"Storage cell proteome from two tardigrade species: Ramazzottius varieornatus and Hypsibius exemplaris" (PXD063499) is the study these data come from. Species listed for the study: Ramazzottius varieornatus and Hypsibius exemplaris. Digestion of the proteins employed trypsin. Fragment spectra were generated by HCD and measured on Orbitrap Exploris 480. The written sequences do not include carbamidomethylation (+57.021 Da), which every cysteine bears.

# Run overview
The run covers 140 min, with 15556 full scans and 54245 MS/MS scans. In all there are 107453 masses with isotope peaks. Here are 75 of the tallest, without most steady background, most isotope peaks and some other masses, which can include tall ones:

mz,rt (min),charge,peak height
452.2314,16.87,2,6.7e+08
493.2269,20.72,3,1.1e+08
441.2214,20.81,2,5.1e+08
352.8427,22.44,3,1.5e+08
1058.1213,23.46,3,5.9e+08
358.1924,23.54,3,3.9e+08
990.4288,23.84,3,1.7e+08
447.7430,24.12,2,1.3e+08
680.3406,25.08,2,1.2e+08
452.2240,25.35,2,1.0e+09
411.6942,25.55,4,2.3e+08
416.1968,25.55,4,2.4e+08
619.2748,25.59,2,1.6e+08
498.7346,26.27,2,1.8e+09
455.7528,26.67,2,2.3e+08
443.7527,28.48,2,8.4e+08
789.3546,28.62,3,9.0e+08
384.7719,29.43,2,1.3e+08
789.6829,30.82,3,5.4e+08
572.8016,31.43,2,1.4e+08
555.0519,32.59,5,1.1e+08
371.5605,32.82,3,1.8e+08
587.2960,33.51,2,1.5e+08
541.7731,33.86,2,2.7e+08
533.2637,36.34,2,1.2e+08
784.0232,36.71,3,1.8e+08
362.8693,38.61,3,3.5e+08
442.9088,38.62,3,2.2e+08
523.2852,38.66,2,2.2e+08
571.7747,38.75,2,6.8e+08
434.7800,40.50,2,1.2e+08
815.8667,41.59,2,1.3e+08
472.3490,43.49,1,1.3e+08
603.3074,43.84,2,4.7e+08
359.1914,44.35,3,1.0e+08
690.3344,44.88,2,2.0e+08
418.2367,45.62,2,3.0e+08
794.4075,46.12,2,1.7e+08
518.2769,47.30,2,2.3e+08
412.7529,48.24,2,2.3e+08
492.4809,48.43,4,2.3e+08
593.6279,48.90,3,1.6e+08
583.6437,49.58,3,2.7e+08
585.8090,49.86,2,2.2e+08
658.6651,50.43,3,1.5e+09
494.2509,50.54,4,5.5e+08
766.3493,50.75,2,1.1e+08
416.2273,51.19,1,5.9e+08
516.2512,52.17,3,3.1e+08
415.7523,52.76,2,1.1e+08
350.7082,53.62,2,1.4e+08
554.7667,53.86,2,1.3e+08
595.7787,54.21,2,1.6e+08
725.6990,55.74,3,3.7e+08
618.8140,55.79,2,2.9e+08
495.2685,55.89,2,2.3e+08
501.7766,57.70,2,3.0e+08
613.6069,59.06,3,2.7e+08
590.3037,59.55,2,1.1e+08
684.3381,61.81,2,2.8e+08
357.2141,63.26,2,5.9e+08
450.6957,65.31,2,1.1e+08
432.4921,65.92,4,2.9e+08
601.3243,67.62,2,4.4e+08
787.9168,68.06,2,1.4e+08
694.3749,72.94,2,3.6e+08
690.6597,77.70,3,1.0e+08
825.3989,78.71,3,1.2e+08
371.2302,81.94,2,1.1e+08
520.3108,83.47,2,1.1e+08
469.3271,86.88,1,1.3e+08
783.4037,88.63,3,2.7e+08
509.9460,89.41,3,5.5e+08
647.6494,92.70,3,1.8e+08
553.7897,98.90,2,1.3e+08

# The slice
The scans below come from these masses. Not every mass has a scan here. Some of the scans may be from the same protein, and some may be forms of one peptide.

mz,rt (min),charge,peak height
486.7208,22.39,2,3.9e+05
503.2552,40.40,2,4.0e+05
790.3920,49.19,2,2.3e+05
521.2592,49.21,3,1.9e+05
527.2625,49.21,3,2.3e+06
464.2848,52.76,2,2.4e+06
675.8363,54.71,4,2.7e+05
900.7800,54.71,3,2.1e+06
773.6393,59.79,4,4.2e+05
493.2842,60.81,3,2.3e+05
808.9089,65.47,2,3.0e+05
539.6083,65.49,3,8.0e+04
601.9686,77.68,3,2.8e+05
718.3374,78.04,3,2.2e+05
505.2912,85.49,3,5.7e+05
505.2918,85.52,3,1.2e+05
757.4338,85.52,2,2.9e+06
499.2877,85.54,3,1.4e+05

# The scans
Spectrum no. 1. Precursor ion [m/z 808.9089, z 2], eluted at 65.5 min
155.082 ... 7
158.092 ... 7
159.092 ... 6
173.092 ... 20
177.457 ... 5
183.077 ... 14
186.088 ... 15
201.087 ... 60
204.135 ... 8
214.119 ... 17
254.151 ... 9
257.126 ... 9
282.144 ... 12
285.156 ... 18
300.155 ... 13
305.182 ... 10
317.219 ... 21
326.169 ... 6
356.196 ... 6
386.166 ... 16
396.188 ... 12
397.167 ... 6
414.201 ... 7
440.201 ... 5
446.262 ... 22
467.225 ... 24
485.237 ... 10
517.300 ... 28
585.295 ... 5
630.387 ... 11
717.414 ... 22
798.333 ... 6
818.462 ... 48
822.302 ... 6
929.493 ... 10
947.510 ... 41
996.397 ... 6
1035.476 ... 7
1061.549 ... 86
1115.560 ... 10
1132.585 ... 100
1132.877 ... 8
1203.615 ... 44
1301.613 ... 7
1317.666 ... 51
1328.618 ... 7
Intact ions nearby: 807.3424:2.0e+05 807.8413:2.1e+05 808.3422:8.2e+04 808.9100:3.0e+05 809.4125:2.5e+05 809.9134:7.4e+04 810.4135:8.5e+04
Match: EAVNAANETSLAEGLK - secure, 99%
From: Probable enoyl-CoA hydratase, mitochondrial (RvY_07637-1, A0A1D1V5H7)
Peak assignments: 158.092 = int NA-CO | 173.092 = a2 | 183.077 = b2-H2O | 186.088 = int NA | 201.087 = b2 | 214.119 = int VN | 257.126 = int NAA | 282.144 = b3-H2O | 285.156 = int AVN | 300.155 = b3 | 317.219 = y3 | 356.196 = int AVNA | 386.166 = int AANE | 396.188 = b4-H2O | 414.201 = b4 | 446.262 = y4 | 467.225 = b5-H2O | 485.237 = b5 | 517.300 = y5 | 630.387 = y6 | 717.414 = y7 | 818.462 = y8 | 929.493 = y9-H2O | 947.510 = y9 | 1061.549 = y10 | 1115.560 = y11-NH3 | 1132.585 = y11 | 1203.615 = y12 | 1317.666 = y13

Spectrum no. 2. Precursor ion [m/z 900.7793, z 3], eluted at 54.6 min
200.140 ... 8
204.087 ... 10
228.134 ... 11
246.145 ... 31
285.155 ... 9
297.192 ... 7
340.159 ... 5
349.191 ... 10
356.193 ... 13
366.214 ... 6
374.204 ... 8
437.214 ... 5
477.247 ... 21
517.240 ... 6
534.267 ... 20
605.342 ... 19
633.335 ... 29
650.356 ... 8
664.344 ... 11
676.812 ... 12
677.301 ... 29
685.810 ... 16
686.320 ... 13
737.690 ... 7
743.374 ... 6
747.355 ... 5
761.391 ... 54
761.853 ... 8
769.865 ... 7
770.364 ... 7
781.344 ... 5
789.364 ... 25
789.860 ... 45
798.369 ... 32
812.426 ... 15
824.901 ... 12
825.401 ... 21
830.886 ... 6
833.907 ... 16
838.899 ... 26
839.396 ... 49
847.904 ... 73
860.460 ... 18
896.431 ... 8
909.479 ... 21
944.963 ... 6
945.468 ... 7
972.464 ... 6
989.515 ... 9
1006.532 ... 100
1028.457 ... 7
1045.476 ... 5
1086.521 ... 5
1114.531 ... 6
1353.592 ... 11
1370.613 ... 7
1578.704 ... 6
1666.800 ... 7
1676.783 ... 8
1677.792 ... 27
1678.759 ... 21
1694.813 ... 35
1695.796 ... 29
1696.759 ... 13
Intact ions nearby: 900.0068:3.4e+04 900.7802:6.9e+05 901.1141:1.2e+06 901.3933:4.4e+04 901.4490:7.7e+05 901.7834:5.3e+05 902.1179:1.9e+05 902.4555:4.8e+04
Match: QQHDTLGQHGPGNPAGVPPPGQGVQVQ - probable, 90%
From: 40S ribosomal protein S3 (RvY_17548-1, A0A1D1W2T8)
Peak assignments: 228.134 = y2-H2O | 246.145 = y2 | 285.155 = int QGV | 340.159 = int GNPA | 356.193 = y3-H2O | 374.204 = y3 | 437.214 = int PGNPA | 477.247 = int PPPGQ | 534.267 = int PPPGQG | 676.812 = b13-H2O++ | 677.301 = b13-NH3++ | 685.810 = b13++ | 769.865 = b15++ | 770.364 = b15++ 13C | 789.364 = b16-H2O++ | 789.860 = b16-NH3++ | 798.369 = b16++ | 812.426 = y8 | 838.899 = b17-H2O++ | 839.396 = b17-NH3++ | 847.904 = b17++ | 896.431 = b18++ | 909.479 = y9 | 944.963 = b19++ | 945.468 = b19++ 13C | 1006.532 = y10 | 1028.457 = b9-NH3 | 1045.476 = b9 | 1114.531 = b23++ | 1353.592 = b13-NH3 | 1370.613 = b13 | 1578.704 = b16-NH3 | 1666.800 = a17 | 1676.783 = b17-H2O | 1677.792 = b17-NH3 | 1694.813 = b17

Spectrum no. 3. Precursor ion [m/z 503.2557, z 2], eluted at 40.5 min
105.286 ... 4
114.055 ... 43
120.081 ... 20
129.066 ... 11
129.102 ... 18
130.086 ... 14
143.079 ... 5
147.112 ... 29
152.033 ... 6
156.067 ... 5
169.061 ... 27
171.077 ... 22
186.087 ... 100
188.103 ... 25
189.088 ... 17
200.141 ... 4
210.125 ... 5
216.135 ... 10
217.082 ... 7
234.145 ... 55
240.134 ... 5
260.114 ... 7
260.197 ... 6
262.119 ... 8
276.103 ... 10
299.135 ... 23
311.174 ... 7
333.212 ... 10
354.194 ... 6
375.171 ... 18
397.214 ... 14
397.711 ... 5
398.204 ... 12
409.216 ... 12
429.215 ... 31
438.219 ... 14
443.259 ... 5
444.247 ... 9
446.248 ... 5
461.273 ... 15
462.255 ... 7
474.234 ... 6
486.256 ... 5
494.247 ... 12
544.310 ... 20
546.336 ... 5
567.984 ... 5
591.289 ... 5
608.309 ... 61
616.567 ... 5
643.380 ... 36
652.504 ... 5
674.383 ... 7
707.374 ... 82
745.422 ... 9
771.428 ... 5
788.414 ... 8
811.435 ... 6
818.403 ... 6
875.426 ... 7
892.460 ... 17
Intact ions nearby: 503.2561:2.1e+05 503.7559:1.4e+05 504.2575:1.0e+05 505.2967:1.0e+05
Match: [Acetyl]-AGQVM[Oxidation]QVSK - secure, 99%
From: 40S ribosomal protein S3 (RvY_17548-1, A0A1D1W2T8)
Peak assignments: 114.055 = b1 | 129.102 = y1-H2O | 130.086 = y1-NH3 | 143.079 = a2 | 147.112 = y1 | 171.077 = b2 | 186.087 = int GQ | 216.135 = y2-H2O | 234.145 = y2 | 276.103 = int M[Oxidation]Q | 299.135 = b3 | 333.212 = y3 | 354.194 = y6++ | 375.171 = int QVM[Oxidation] | 398.204 = b4 | 409.216 = y7-H2O++ | 438.219 = y8-NH3++ | 443.259 = y4-H2O | 444.247 = y4-NH3 | 461.273 = y4 | 494.247 = precursor-H2O++ | 544.310 = y5-CH4SO | 608.309 = y5 | 643.380 = y6-CH4SO | 707.374 = y6 | 818.403 = y7-NH3 | 875.426 = y8-NH3 | 892.460 = y8

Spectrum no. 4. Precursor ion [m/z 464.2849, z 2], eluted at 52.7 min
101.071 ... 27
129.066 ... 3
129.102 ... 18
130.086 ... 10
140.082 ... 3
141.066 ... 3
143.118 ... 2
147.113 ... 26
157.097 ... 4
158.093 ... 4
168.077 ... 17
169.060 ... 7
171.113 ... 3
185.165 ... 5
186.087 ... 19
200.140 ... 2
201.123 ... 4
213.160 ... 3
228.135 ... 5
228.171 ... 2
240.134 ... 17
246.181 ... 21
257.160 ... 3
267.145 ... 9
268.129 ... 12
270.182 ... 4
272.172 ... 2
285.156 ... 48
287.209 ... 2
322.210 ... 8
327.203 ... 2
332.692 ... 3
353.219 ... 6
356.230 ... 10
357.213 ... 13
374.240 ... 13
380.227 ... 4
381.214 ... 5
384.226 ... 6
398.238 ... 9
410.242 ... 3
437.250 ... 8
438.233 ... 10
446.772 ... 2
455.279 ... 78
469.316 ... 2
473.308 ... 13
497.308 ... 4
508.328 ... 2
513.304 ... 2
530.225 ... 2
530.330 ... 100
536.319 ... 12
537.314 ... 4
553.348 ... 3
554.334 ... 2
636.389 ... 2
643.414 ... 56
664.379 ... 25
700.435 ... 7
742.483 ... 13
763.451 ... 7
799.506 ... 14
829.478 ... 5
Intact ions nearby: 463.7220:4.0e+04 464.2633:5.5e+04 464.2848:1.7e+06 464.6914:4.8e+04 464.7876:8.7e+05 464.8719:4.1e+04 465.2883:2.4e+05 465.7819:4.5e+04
Match: QGVLGVQVK - secure, 99%
From: 40S ribosomal protein S3 (RvY_17548-1, A0A1D1W2T8)
Peak assignments: 101.071 = a1 | 129.102 = y1-H2O | 130.086 = y1-NH3 | 143.118 = int LG-CO | 147.113 = y1 | 157.097 = int GV | 158.093 = a2 | 168.077 = b2-H2O | 169.060 = b2-NH3 | 171.113 = int LG | 185.165 = int VL-CO | 186.087 = b2 | 200.140 = int VQ-CO | 213.160 = int VL | 228.135 = int VQ | 228.171 = y2-H2O | 246.181 = y2 | 257.160 = a3 | 267.145 = b3-H2O | 268.129 = b3-NH3 | 270.182 = int GVL | 285.156 = b3 | 322.210 = y6++ | 327.203 = int VQV | 356.230 = y3-H2O | 357.213 = y3-NH3 | 374.240 = y3 | 380.227 = b4-H2O | 381.214 = b4-NH3 | 384.226 = int GVQV | 398.238 = b4 | 437.250 = b5-H2O | 438.233 = b5-NH3 | 455.279 = precursor-H2O++ | 473.308 = y4 | 513.304 = y5-NH3 | 530.330 = y5 | 536.319 = b6-H2O | 554.334 = b6 | 643.414 = y6 | 664.379 = b7-H2O | 742.483 = y7 | 763.451 = b8-H2O | 799.506 = y8

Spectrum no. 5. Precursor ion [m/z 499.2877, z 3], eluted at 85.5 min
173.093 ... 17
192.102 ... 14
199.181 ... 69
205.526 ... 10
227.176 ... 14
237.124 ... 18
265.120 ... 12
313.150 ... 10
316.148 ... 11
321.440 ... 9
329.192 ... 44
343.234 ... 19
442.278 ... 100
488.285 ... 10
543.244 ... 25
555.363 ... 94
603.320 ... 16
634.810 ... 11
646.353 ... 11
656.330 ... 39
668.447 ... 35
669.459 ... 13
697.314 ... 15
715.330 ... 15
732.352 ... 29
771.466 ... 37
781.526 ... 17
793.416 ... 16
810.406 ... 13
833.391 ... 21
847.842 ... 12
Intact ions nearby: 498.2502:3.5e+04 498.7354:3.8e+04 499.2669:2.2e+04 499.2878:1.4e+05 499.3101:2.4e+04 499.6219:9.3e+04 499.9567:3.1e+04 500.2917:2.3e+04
Match: TAPTNTEIIILAT[Dehydrated]R - uncertain, 40%
From: 40S ribosomal protein S3 (RvY_17548-1, A0A1D1W2T8), if the peptide is right
Peak assignments: 173.093 = b2 | 199.181 = int II-CO | 227.176 = int II | 313.150 = int PTN | 329.192 = y3 | 442.278 = y4 | 543.244 = int PTNTE | 555.363 = y5 | 656.330 = int PTNTEI | 668.447 = y6 | 697.314 = b7-H2O | 715.330 = b7 | 781.526 = y7 | 810.406 = b8-H2O

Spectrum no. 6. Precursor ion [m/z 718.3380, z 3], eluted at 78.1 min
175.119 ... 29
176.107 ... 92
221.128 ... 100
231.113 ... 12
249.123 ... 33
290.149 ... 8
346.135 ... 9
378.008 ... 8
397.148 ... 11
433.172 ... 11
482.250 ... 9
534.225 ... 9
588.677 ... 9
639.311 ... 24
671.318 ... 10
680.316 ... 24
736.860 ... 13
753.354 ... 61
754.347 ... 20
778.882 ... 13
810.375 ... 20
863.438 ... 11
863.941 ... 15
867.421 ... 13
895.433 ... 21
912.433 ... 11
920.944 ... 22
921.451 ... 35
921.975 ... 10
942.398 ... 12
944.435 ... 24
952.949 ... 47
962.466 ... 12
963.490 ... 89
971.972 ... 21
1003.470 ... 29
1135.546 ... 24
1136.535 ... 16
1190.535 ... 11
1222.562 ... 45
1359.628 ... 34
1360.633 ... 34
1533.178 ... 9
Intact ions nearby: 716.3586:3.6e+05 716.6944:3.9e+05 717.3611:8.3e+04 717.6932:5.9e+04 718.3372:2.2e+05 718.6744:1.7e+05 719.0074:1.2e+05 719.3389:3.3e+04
Match: FTDGIM[Oxidation]IHSGDPINSYVDR - secure, 99%
From: 40S ribosomal protein S3 (RvY_17548-1, A0A1D1W2T8)
Peak assignments: 175.119 = y1 | 221.128 = a2 | 231.113 = b2-H2O | 249.123 = b2 | 290.149 = y2 | 346.135 = b3-H2O | 397.148 = int HSGD | 433.172 = int DGIM[Oxidation] | 482.250 = y8++ | 639.311 = y5 | 671.318 = y12-H2O++ | 680.316 = y12++ | 736.860 = y13++ | 753.354 = y6 | 810.375 = y14++ | 863.438 = y16-CH4SO++ | 863.941 = y16-CH4SO++ 13C | 895.433 = y16++ | 920.944 = y17-CH4SO++ | 921.451 = y17-CH4SO++ 13C | 944.435 = y17-NH3++ | 952.949 = y17++ | 963.490 = y8 | 1003.470 = y18++ | 1135.546 = y10 | 1190.535 = b11 | 1222.562 = y11 | 1359.628 = y12 | 1360.633 = y12 13C

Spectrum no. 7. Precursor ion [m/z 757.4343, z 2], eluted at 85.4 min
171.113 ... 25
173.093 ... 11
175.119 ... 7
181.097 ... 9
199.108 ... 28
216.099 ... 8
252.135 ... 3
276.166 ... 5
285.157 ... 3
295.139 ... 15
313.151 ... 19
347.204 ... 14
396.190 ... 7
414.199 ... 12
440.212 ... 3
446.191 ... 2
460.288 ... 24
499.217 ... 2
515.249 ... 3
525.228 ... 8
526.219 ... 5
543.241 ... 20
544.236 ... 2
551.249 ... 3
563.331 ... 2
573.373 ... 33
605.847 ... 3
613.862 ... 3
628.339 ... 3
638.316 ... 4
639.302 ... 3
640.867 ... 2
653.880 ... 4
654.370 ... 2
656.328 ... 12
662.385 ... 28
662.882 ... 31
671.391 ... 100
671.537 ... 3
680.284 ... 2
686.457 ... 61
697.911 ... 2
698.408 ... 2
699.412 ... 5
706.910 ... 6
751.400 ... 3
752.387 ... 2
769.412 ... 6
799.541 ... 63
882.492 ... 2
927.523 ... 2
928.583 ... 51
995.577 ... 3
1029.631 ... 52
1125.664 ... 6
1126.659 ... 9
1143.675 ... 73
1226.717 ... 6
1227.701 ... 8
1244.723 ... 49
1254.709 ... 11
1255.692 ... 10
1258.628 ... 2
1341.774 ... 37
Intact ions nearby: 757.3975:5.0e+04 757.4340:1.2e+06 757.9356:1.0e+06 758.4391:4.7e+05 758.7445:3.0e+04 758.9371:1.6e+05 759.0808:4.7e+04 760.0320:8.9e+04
Match: TAPTNTEIIILATR - secure, 99%
From: 40S ribosomal protein S3 (RvY_17548-1, A0A1D1W2T8)
Peak assignments: 171.113 = int PT-CO | 173.093 = b2 | 175.119 = y1 | 181.097 = int PT-H2O | 199.108 = int PT | 216.099 = int TN | 252.135 = b3-H2O | 276.166 = y2 | 295.139 = int PTN-H2O | 313.151 = int PTN | 347.204 = y3 | 414.199 = int PTNT | 446.191 = int TNTE | 460.288 = y4 | 543.241 = int PTNTE | 563.331 = y10-H2O++ | 573.373 = y5 | 613.862 = y11-H2O++ | 656.328 = int PTNTEI | 662.385 = y12-H2O++ | 662.882 = y12-NH3++ | 671.391 = y12++ | 686.457 = y6 | 697.911 = y13-H2O++ | 698.408 = y13-H2O++ 13C | 706.910 = y13++ | 799.541 = y7 | 928.583 = y8 | 1029.631 = y9 | 1125.664 = y10-H2O | 1143.675 = y10 | 1226.717 = y11-H2O | 1227.701 = y11-NH3 | 1244.723 = y11 | 1341.774 = y12

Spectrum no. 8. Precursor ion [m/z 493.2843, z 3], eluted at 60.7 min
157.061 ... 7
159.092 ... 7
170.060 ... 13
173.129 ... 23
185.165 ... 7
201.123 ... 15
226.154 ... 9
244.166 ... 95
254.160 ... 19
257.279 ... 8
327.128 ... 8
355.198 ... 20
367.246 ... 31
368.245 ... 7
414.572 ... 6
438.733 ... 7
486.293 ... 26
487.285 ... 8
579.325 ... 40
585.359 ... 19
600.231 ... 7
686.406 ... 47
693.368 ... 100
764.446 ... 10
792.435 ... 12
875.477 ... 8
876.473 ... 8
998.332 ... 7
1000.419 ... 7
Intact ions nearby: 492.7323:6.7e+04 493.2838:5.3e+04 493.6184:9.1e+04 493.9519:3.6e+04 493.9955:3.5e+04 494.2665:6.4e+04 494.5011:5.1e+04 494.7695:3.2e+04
Match: RPLPDNVTVLEPK - secure, 99%
From: 40S ribosomal protein S3 (RvY_17548-1, A0A1D1W2T8)
Peak assignments: 173.129 = int VT-CO | 201.123 = int VT | 226.154 = y2-H2O | 244.166 = y2 | 254.160 = b2 | 327.128 = int PDN | 355.198 = y3-H2O | 367.246 = b3 | 438.733 = b8-NH3++ | 486.293 = y4 | 487.285 = precursor-H2O+++ | 579.325 = b5 | 585.359 = y5 | 686.406 = y6 | 693.368 = b6 | 764.446 = a7 | 792.435 = b7 | 875.477 = b8-H2O | 876.473 = b8-H2O 13C

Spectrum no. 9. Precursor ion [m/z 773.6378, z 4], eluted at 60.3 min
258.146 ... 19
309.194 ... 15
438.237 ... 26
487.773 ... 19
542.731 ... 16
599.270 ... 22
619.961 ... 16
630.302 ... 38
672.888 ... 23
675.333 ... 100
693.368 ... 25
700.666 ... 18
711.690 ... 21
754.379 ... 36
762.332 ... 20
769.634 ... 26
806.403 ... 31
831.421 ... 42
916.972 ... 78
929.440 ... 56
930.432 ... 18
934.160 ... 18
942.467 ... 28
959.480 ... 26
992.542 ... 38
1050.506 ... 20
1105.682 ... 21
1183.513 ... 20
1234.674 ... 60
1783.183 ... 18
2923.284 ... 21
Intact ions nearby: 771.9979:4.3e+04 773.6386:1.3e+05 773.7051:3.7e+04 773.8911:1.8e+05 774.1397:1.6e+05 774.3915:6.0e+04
Match: RPLPDNVTVLEPKEEDYHQGVPSSEQK - probable, 90%
From: 40S ribosomal protein S3 (RvY_17548-1, A0A1D1W2T8)
Peak assignments: 258.146 = y2-NH3 | 438.237 = b8-H2O++ | 487.773 = b9-H2O++ | 599.270 = int PKEED | 619.961 = y16+++ | 630.302 = y11++ | 675.333 = y6 | 693.368 = b6 | 700.666 = y18+++ | 711.690 = b18+++ | 754.379 = b19+++ | 762.332 = int PKEEDY | 806.403 = b21+++ | 831.421 = y8 | 916.972 = b16++ | 929.440 = y16++ | 942.467 = y9-NH3 | 959.480 = y9 | 992.542 = b9 | 1050.506 = y18++ | 1234.674 = b11

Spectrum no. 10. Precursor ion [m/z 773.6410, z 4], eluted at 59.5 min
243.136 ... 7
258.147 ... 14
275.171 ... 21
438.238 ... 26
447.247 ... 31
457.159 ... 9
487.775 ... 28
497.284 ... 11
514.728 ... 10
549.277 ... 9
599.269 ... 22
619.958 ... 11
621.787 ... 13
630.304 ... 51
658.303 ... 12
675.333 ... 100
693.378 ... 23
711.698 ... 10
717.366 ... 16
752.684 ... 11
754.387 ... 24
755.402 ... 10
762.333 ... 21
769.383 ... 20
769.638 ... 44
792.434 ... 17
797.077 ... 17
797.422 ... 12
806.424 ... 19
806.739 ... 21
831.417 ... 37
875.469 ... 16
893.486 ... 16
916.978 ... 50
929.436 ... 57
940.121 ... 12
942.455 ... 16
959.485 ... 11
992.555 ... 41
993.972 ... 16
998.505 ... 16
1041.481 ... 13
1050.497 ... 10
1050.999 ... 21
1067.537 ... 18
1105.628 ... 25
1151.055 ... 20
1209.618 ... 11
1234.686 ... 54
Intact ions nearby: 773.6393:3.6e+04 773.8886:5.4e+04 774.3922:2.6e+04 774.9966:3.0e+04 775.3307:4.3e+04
The same precursor as scan 9. The peaks in common include that scan's b19+++, y6, y8, y9, y11++, y16++, y16+++ and y18++.
Match: RPLPDNVTVLEPKEEDYHQGVPSSEQK - probable, 90%
From: 40S ribosomal protein S3 (RvY_17548-1, A0A1D1W2T8)
Peak assignments: 243.136 = int LE | 258.147 = y2-NH3 | 275.171 = y2 | 438.238 = b8-H2O++ | 447.247 = b8++ | 487.775 = b9-H2O++ | 599.269 = int PKEED | 619.958 = y16+++ | 621.787 = y11-NH3++ | 630.304 = y11++ | 658.303 = y6-NH3 | 675.333 = y6 | 693.378 = b6 | 711.698 = b18+++ | 754.387 = b19+++ | 762.333 = int PKEEDY | 769.383 = precursor-NH3++++ | 769.638 = precursor-NH3++++ 13C | 792.434 = b7 | 806.424 = b21+++ | 831.417 = y8 | 875.469 = b8-H2O | 893.486 = b8 | 916.978 = b16++ | 929.436 = y16++ | 942.455 = y9-NH3 | 959.485 = y9 | 992.555 = b9 | 993.972 = y17++ | 998.505 = b17++ | 1041.481 = y18-H2O++ | 1050.497 = y18++ | 1050.999 = y18++ 13C | 1105.628 = b10 | 1151.055 = b20-NH3++ | 1234.686 = b11

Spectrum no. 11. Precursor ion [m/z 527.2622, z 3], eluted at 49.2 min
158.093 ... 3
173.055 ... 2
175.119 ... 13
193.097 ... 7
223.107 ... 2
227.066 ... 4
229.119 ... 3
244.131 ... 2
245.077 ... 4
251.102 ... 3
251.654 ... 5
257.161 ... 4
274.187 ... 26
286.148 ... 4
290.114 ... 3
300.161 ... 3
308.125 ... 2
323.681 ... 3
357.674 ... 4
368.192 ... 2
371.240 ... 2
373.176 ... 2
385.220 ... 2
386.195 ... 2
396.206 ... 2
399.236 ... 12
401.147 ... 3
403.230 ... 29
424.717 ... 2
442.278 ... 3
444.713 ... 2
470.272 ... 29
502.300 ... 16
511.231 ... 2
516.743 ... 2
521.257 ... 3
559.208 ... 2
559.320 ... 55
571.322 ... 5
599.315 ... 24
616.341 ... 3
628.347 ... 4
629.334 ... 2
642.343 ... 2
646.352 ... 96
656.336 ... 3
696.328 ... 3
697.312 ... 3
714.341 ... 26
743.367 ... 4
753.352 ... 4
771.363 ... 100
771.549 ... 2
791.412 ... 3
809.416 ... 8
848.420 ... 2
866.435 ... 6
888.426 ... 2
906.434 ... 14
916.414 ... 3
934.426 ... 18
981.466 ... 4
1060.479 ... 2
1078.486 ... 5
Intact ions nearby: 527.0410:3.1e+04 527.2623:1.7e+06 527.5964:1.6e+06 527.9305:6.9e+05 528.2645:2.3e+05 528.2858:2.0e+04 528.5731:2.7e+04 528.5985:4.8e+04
Match: RELAEDGYSGVEVR - secure, 99%
From: 40S ribosomal protein S3 (RvY_17548-1, A0A1D1W2T8)
Peak assignments: 158.093 = y1-NH3 | 173.055 = int DG | 175.119 = y1 | 223.107 = int YS-CO | 227.066 = int ED-H2O | 229.119 = int VE | 244.131 = int SGV | 245.077 = int ED | 251.102 = int YS | 251.654 = y4++ | 257.161 = y2-NH3 | 274.187 = y2 | 286.148 = b2 | 290.114 = int GYS-H2O | 300.161 = b5++ | 308.125 = int GYS | 323.681 = y6++ | 357.674 = b6++ | 371.240 = a3 | 385.220 = y3-H2O | 396.206 = y7-H2O++ | 399.236 = b3 | 403.230 = y3 | 424.717 = y8-H2O++ | 442.278 = a4 | 470.272 = b4 | 502.300 = y4 | 511.231 = b9++ | 521.257 = precursor-H2O+++ | 559.320 = y5 | 571.322 = a5 | 599.315 = b5 | 628.347 = y6-H2O | 646.352 = y6 | 696.328 = b6-H2O | 697.312 = b6-NH3 | 714.341 = b6 | 743.367 = a7 | 753.352 = b7-H2O | 771.363 = b7 | 791.412 = y7-H2O | 809.416 = y7 | 848.420 = y8-H2O | 866.435 = y8 | 906.434 = a8 | 916.414 = b8-H2O | 934.426 = b8 | 981.466 = y9 | 1078.486 = b10

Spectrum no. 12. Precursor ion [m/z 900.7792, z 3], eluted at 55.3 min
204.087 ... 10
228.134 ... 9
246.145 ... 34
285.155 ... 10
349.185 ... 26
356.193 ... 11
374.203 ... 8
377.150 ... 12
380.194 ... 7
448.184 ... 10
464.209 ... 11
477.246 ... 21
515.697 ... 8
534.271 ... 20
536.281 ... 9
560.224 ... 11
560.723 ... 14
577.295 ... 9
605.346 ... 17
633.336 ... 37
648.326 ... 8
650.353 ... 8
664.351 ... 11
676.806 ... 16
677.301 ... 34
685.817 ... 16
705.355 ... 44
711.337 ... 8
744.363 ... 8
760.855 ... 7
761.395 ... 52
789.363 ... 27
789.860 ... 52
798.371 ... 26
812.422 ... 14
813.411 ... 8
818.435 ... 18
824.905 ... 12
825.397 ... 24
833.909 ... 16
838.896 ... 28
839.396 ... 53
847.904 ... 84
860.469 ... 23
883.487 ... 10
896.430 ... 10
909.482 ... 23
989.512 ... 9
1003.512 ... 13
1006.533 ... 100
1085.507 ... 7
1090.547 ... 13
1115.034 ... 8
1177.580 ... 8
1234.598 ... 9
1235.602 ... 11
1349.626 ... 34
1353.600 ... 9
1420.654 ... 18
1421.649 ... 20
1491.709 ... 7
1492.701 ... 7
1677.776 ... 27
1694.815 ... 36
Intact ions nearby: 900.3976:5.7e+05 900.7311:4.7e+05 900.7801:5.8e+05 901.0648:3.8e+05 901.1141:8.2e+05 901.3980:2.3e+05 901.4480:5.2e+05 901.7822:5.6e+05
Same precursor as scan 2. Recurring here: scan 2's b17, b17++, b18++, y2, y3, y8, y9 and y10.
Match: QQHDTLGQHGPGNPAGVPPPGQGVQVQ - probable, 90%
From: 40S ribosomal protein S3 (RvY_17548-1, A0A1D1W2T8)
Peak assignments: 228.134 = y2-H2O | 246.145 = y2 | 285.155 = int QGV | 349.185 = int PPPG | 356.193 = y3-H2O | 374.203 = y3 | 380.194 = int PPGQ | 477.246 = int PPPGQ | 534.271 = int PPPGQG | 536.281 = int PPGQGV | 676.806 = b13-H2O++ | 677.301 = b13-NH3++ | 685.817 = b13++ | 760.855 = b15-H2O++ | 789.363 = b16-H2O++ | 789.860 = b16-NH3++ | 798.371 = b16++ | 812.422 = y8 | 838.896 = b17-H2O++ | 839.396 = b17-NH3++ | 847.904 = b17++ | 896.430 = b18++ | 909.482 = y9 | 989.512 = y21++ | 1006.533 = y10 | 1353.600 = b13-NH3 | 1677.776 = b17-NH3 | 1694.815 = b17

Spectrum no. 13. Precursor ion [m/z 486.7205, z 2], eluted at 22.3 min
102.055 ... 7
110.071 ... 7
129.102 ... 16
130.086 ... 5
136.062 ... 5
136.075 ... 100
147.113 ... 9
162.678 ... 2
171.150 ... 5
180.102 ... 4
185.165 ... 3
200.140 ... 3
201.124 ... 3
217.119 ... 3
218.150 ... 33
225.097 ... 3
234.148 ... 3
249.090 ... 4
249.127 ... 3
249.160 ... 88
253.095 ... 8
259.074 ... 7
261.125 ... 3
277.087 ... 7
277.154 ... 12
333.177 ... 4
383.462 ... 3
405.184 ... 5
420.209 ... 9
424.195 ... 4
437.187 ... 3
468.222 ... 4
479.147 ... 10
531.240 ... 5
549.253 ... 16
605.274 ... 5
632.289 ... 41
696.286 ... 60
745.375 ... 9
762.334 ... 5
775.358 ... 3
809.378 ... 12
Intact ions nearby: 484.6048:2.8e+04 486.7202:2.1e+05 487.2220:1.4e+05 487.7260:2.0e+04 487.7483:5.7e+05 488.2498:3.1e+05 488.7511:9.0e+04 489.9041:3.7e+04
Match: YIM[Oxidation]ESDAK - secure, 99%
From: 40S ribosomal protein S3 (RvY_17548-1, A0A1D1W2T8)
Peak assignments: 102.055 = imm. E | 129.102 = y1-H2O | 130.086 = y1-NH3 | 136.075 = imm. Y | 147.113 = y1 | 200.140 = y2-H2O | 201.124 = y2-NH3 | 218.150 = y2 | 249.090 = int M[Oxidation]E-CO | 249.160 = a2 | 259.074 = int M[Oxidation]E-H2O | 261.125 = int IM[Oxidation] | 277.087 = int M[Oxidation]E | 277.154 = b2 | 333.177 = y3 | 405.184 = y7++ | 420.209 = y4 | 424.195 = b3 | 479.147 = int M[Oxidation]ESD | 531.240 = y5-H2O | 549.253 = y5 | 632.289 = y6-CH4SO | 696.286 = y6 | 745.375 = y7-CH4SO | 762.334 = b7-CH4SO | 809.378 = y7

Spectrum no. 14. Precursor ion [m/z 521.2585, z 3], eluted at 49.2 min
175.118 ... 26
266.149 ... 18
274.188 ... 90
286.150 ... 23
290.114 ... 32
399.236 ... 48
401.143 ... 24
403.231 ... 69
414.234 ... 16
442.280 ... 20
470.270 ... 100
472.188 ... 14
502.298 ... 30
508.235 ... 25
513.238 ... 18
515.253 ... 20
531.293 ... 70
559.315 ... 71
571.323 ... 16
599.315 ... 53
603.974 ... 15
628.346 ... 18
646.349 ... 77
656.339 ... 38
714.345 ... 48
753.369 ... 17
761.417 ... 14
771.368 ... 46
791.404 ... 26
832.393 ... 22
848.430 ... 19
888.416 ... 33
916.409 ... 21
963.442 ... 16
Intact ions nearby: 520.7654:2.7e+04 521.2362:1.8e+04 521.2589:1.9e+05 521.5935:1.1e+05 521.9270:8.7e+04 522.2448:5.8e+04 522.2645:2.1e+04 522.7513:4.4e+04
Match: RELAEDGYS[Dehydrated]GVEVR - uncertain, 45%
From: 40S ribosomal protein S3 (RvY_17548-1, A0A1D1W2T8), if the peptide is right
Peak assignments: 175.118 = y1 | 274.188 = y2 | 286.150 = b2 | 290.114 = int GYS[Dehydrated] | 399.236 = b3 | 403.231 = y3 | 442.280 = a4 | 470.270 = b4 | 502.298 = y4 | 515.253 = precursor-H2O+++ | 559.315 = y5 | 571.323 = a5 | 599.315 = b5 | 628.346 = y6 | 714.345 = b6 | 771.368 = b7 | 791.404 = y7 | 848.430 = y8 | 916.409 = b8-H2O | 963.442 = y9

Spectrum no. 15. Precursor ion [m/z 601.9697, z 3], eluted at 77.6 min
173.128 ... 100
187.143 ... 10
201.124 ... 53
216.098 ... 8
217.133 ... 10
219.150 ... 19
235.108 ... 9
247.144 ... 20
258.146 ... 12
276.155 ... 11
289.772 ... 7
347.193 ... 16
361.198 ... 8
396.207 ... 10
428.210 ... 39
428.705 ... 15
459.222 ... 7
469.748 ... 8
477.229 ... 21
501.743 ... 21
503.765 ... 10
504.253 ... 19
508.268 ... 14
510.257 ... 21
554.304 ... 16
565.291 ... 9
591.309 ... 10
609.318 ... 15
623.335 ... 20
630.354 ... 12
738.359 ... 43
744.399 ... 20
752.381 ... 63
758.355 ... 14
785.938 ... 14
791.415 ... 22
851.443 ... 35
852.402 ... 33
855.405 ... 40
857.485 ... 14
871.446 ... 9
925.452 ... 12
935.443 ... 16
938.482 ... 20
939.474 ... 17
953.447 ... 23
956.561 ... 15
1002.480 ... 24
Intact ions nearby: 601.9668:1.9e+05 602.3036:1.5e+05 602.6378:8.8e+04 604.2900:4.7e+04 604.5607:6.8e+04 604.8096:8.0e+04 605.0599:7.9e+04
Match: RFGFTENTVELYAEK - secure, 99%
From: 40S ribosomal protein S3 (RvY_17548-1, A0A1D1W2T8)
Peak assignments: 258.146 = y2-H2O | 276.155 = y2 | 347.193 = y3 | 361.198 = b3 | 477.229 = b8++ | 508.268 = b4 | 510.257 = y4 | 591.309 = b5-H2O | 609.318 = b5 | 623.335 = y5 | 738.359 = b6 | 752.381 = y6 | 852.402 = b7 | 925.452 = a8 | 935.443 = b8-H2O | 953.447 = b8

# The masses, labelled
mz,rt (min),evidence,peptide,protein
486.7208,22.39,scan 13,YIM[Oxidation]ESDAK,40S ribosomal protein S3 (A0A1D1W2T8)
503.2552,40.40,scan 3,[Acetyl]-AGQVM[Oxidation]QVSK,40S ribosomal protein S3 (A0A1D1W2T8)
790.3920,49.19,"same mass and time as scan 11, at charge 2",RELAEDGYSGVEVR,40S ribosomal protein S3 (A0A1D1W2T8)
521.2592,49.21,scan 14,RELAEDGYS[Dehydrated]GVEVR (only a guess),"40S ribosomal protein S3 (A0A1D1W2T8), if the peptide is right"
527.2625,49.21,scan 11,RELAEDGYSGVEVR,40S ribosomal protein S3 (A0A1D1W2T8)
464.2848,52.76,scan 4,QGVLGVQVK,40S ribosomal protein S3 (A0A1D1W2T8)
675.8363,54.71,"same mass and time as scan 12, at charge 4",QQHDTLGQHGPGNPAGVPPPGQGVQVQ,40S ribosomal protein S3 (A0A1D1W2T8)
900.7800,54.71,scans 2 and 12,QQHDTLGQHGPGNPAGVPPPGQGVQVQ,40S ribosomal protein S3 (A0A1D1W2T8)
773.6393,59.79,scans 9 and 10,RPLPDNVTVLEPKEEDYHQGVPSSEQK,40S ribosomal protein S3 (A0A1D1W2T8)
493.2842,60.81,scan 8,RPLPDNVTVLEPK,40S ribosomal protein S3 (A0A1D1W2T8)
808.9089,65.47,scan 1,EAVNAANETSLAEGLK,"Probable enoyl-CoA hydratase, mitochondrial (A0A1D1V5H7)"
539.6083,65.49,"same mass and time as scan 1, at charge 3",EAVNAANETSLAEGLK,"Probable enoyl-CoA hydratase, mitochondrial (A0A1D1V5H7)"
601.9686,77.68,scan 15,RFGFTENTVELYAEK,40S ribosomal protein S3 (A0A1D1W2T8)
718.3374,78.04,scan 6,FTDGIM[Oxidation]IHSGDPINSYVDR,40S ribosomal protein S3 (A0A1D1W2T8)
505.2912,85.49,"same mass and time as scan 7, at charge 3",TAPTNTEIIILATR,40S ribosomal protein S3 (A0A1D1W2T8)
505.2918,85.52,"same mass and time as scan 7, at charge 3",TAPTNTEIIILATR,40S ribosomal protein S3 (A0A1D1W2T8)
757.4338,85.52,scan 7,TAPTNTEIIILATR,40S ribosomal protein S3 (A0A1D1W2T8)
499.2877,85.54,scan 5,TAPTNTEIIILAT[Dehydrated]R (only a guess),"40S ribosomal protein S3 (A0A1D1W2T8), if the peptide is right"

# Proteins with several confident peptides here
- Scans 2, 3, 4, 6, 7, 8, 9, 10, 11, 12, 13 and 15: 10 peptides of 40S ribosomal protein S3 (RvY_17548-1, A0A1D1W2T8). These scans cover residues 2-10, 30-57, 79-93, 128-135, 155-173, 182-190 and 205-258 of its 258 residues. Scans 5 and 14 may belong here too.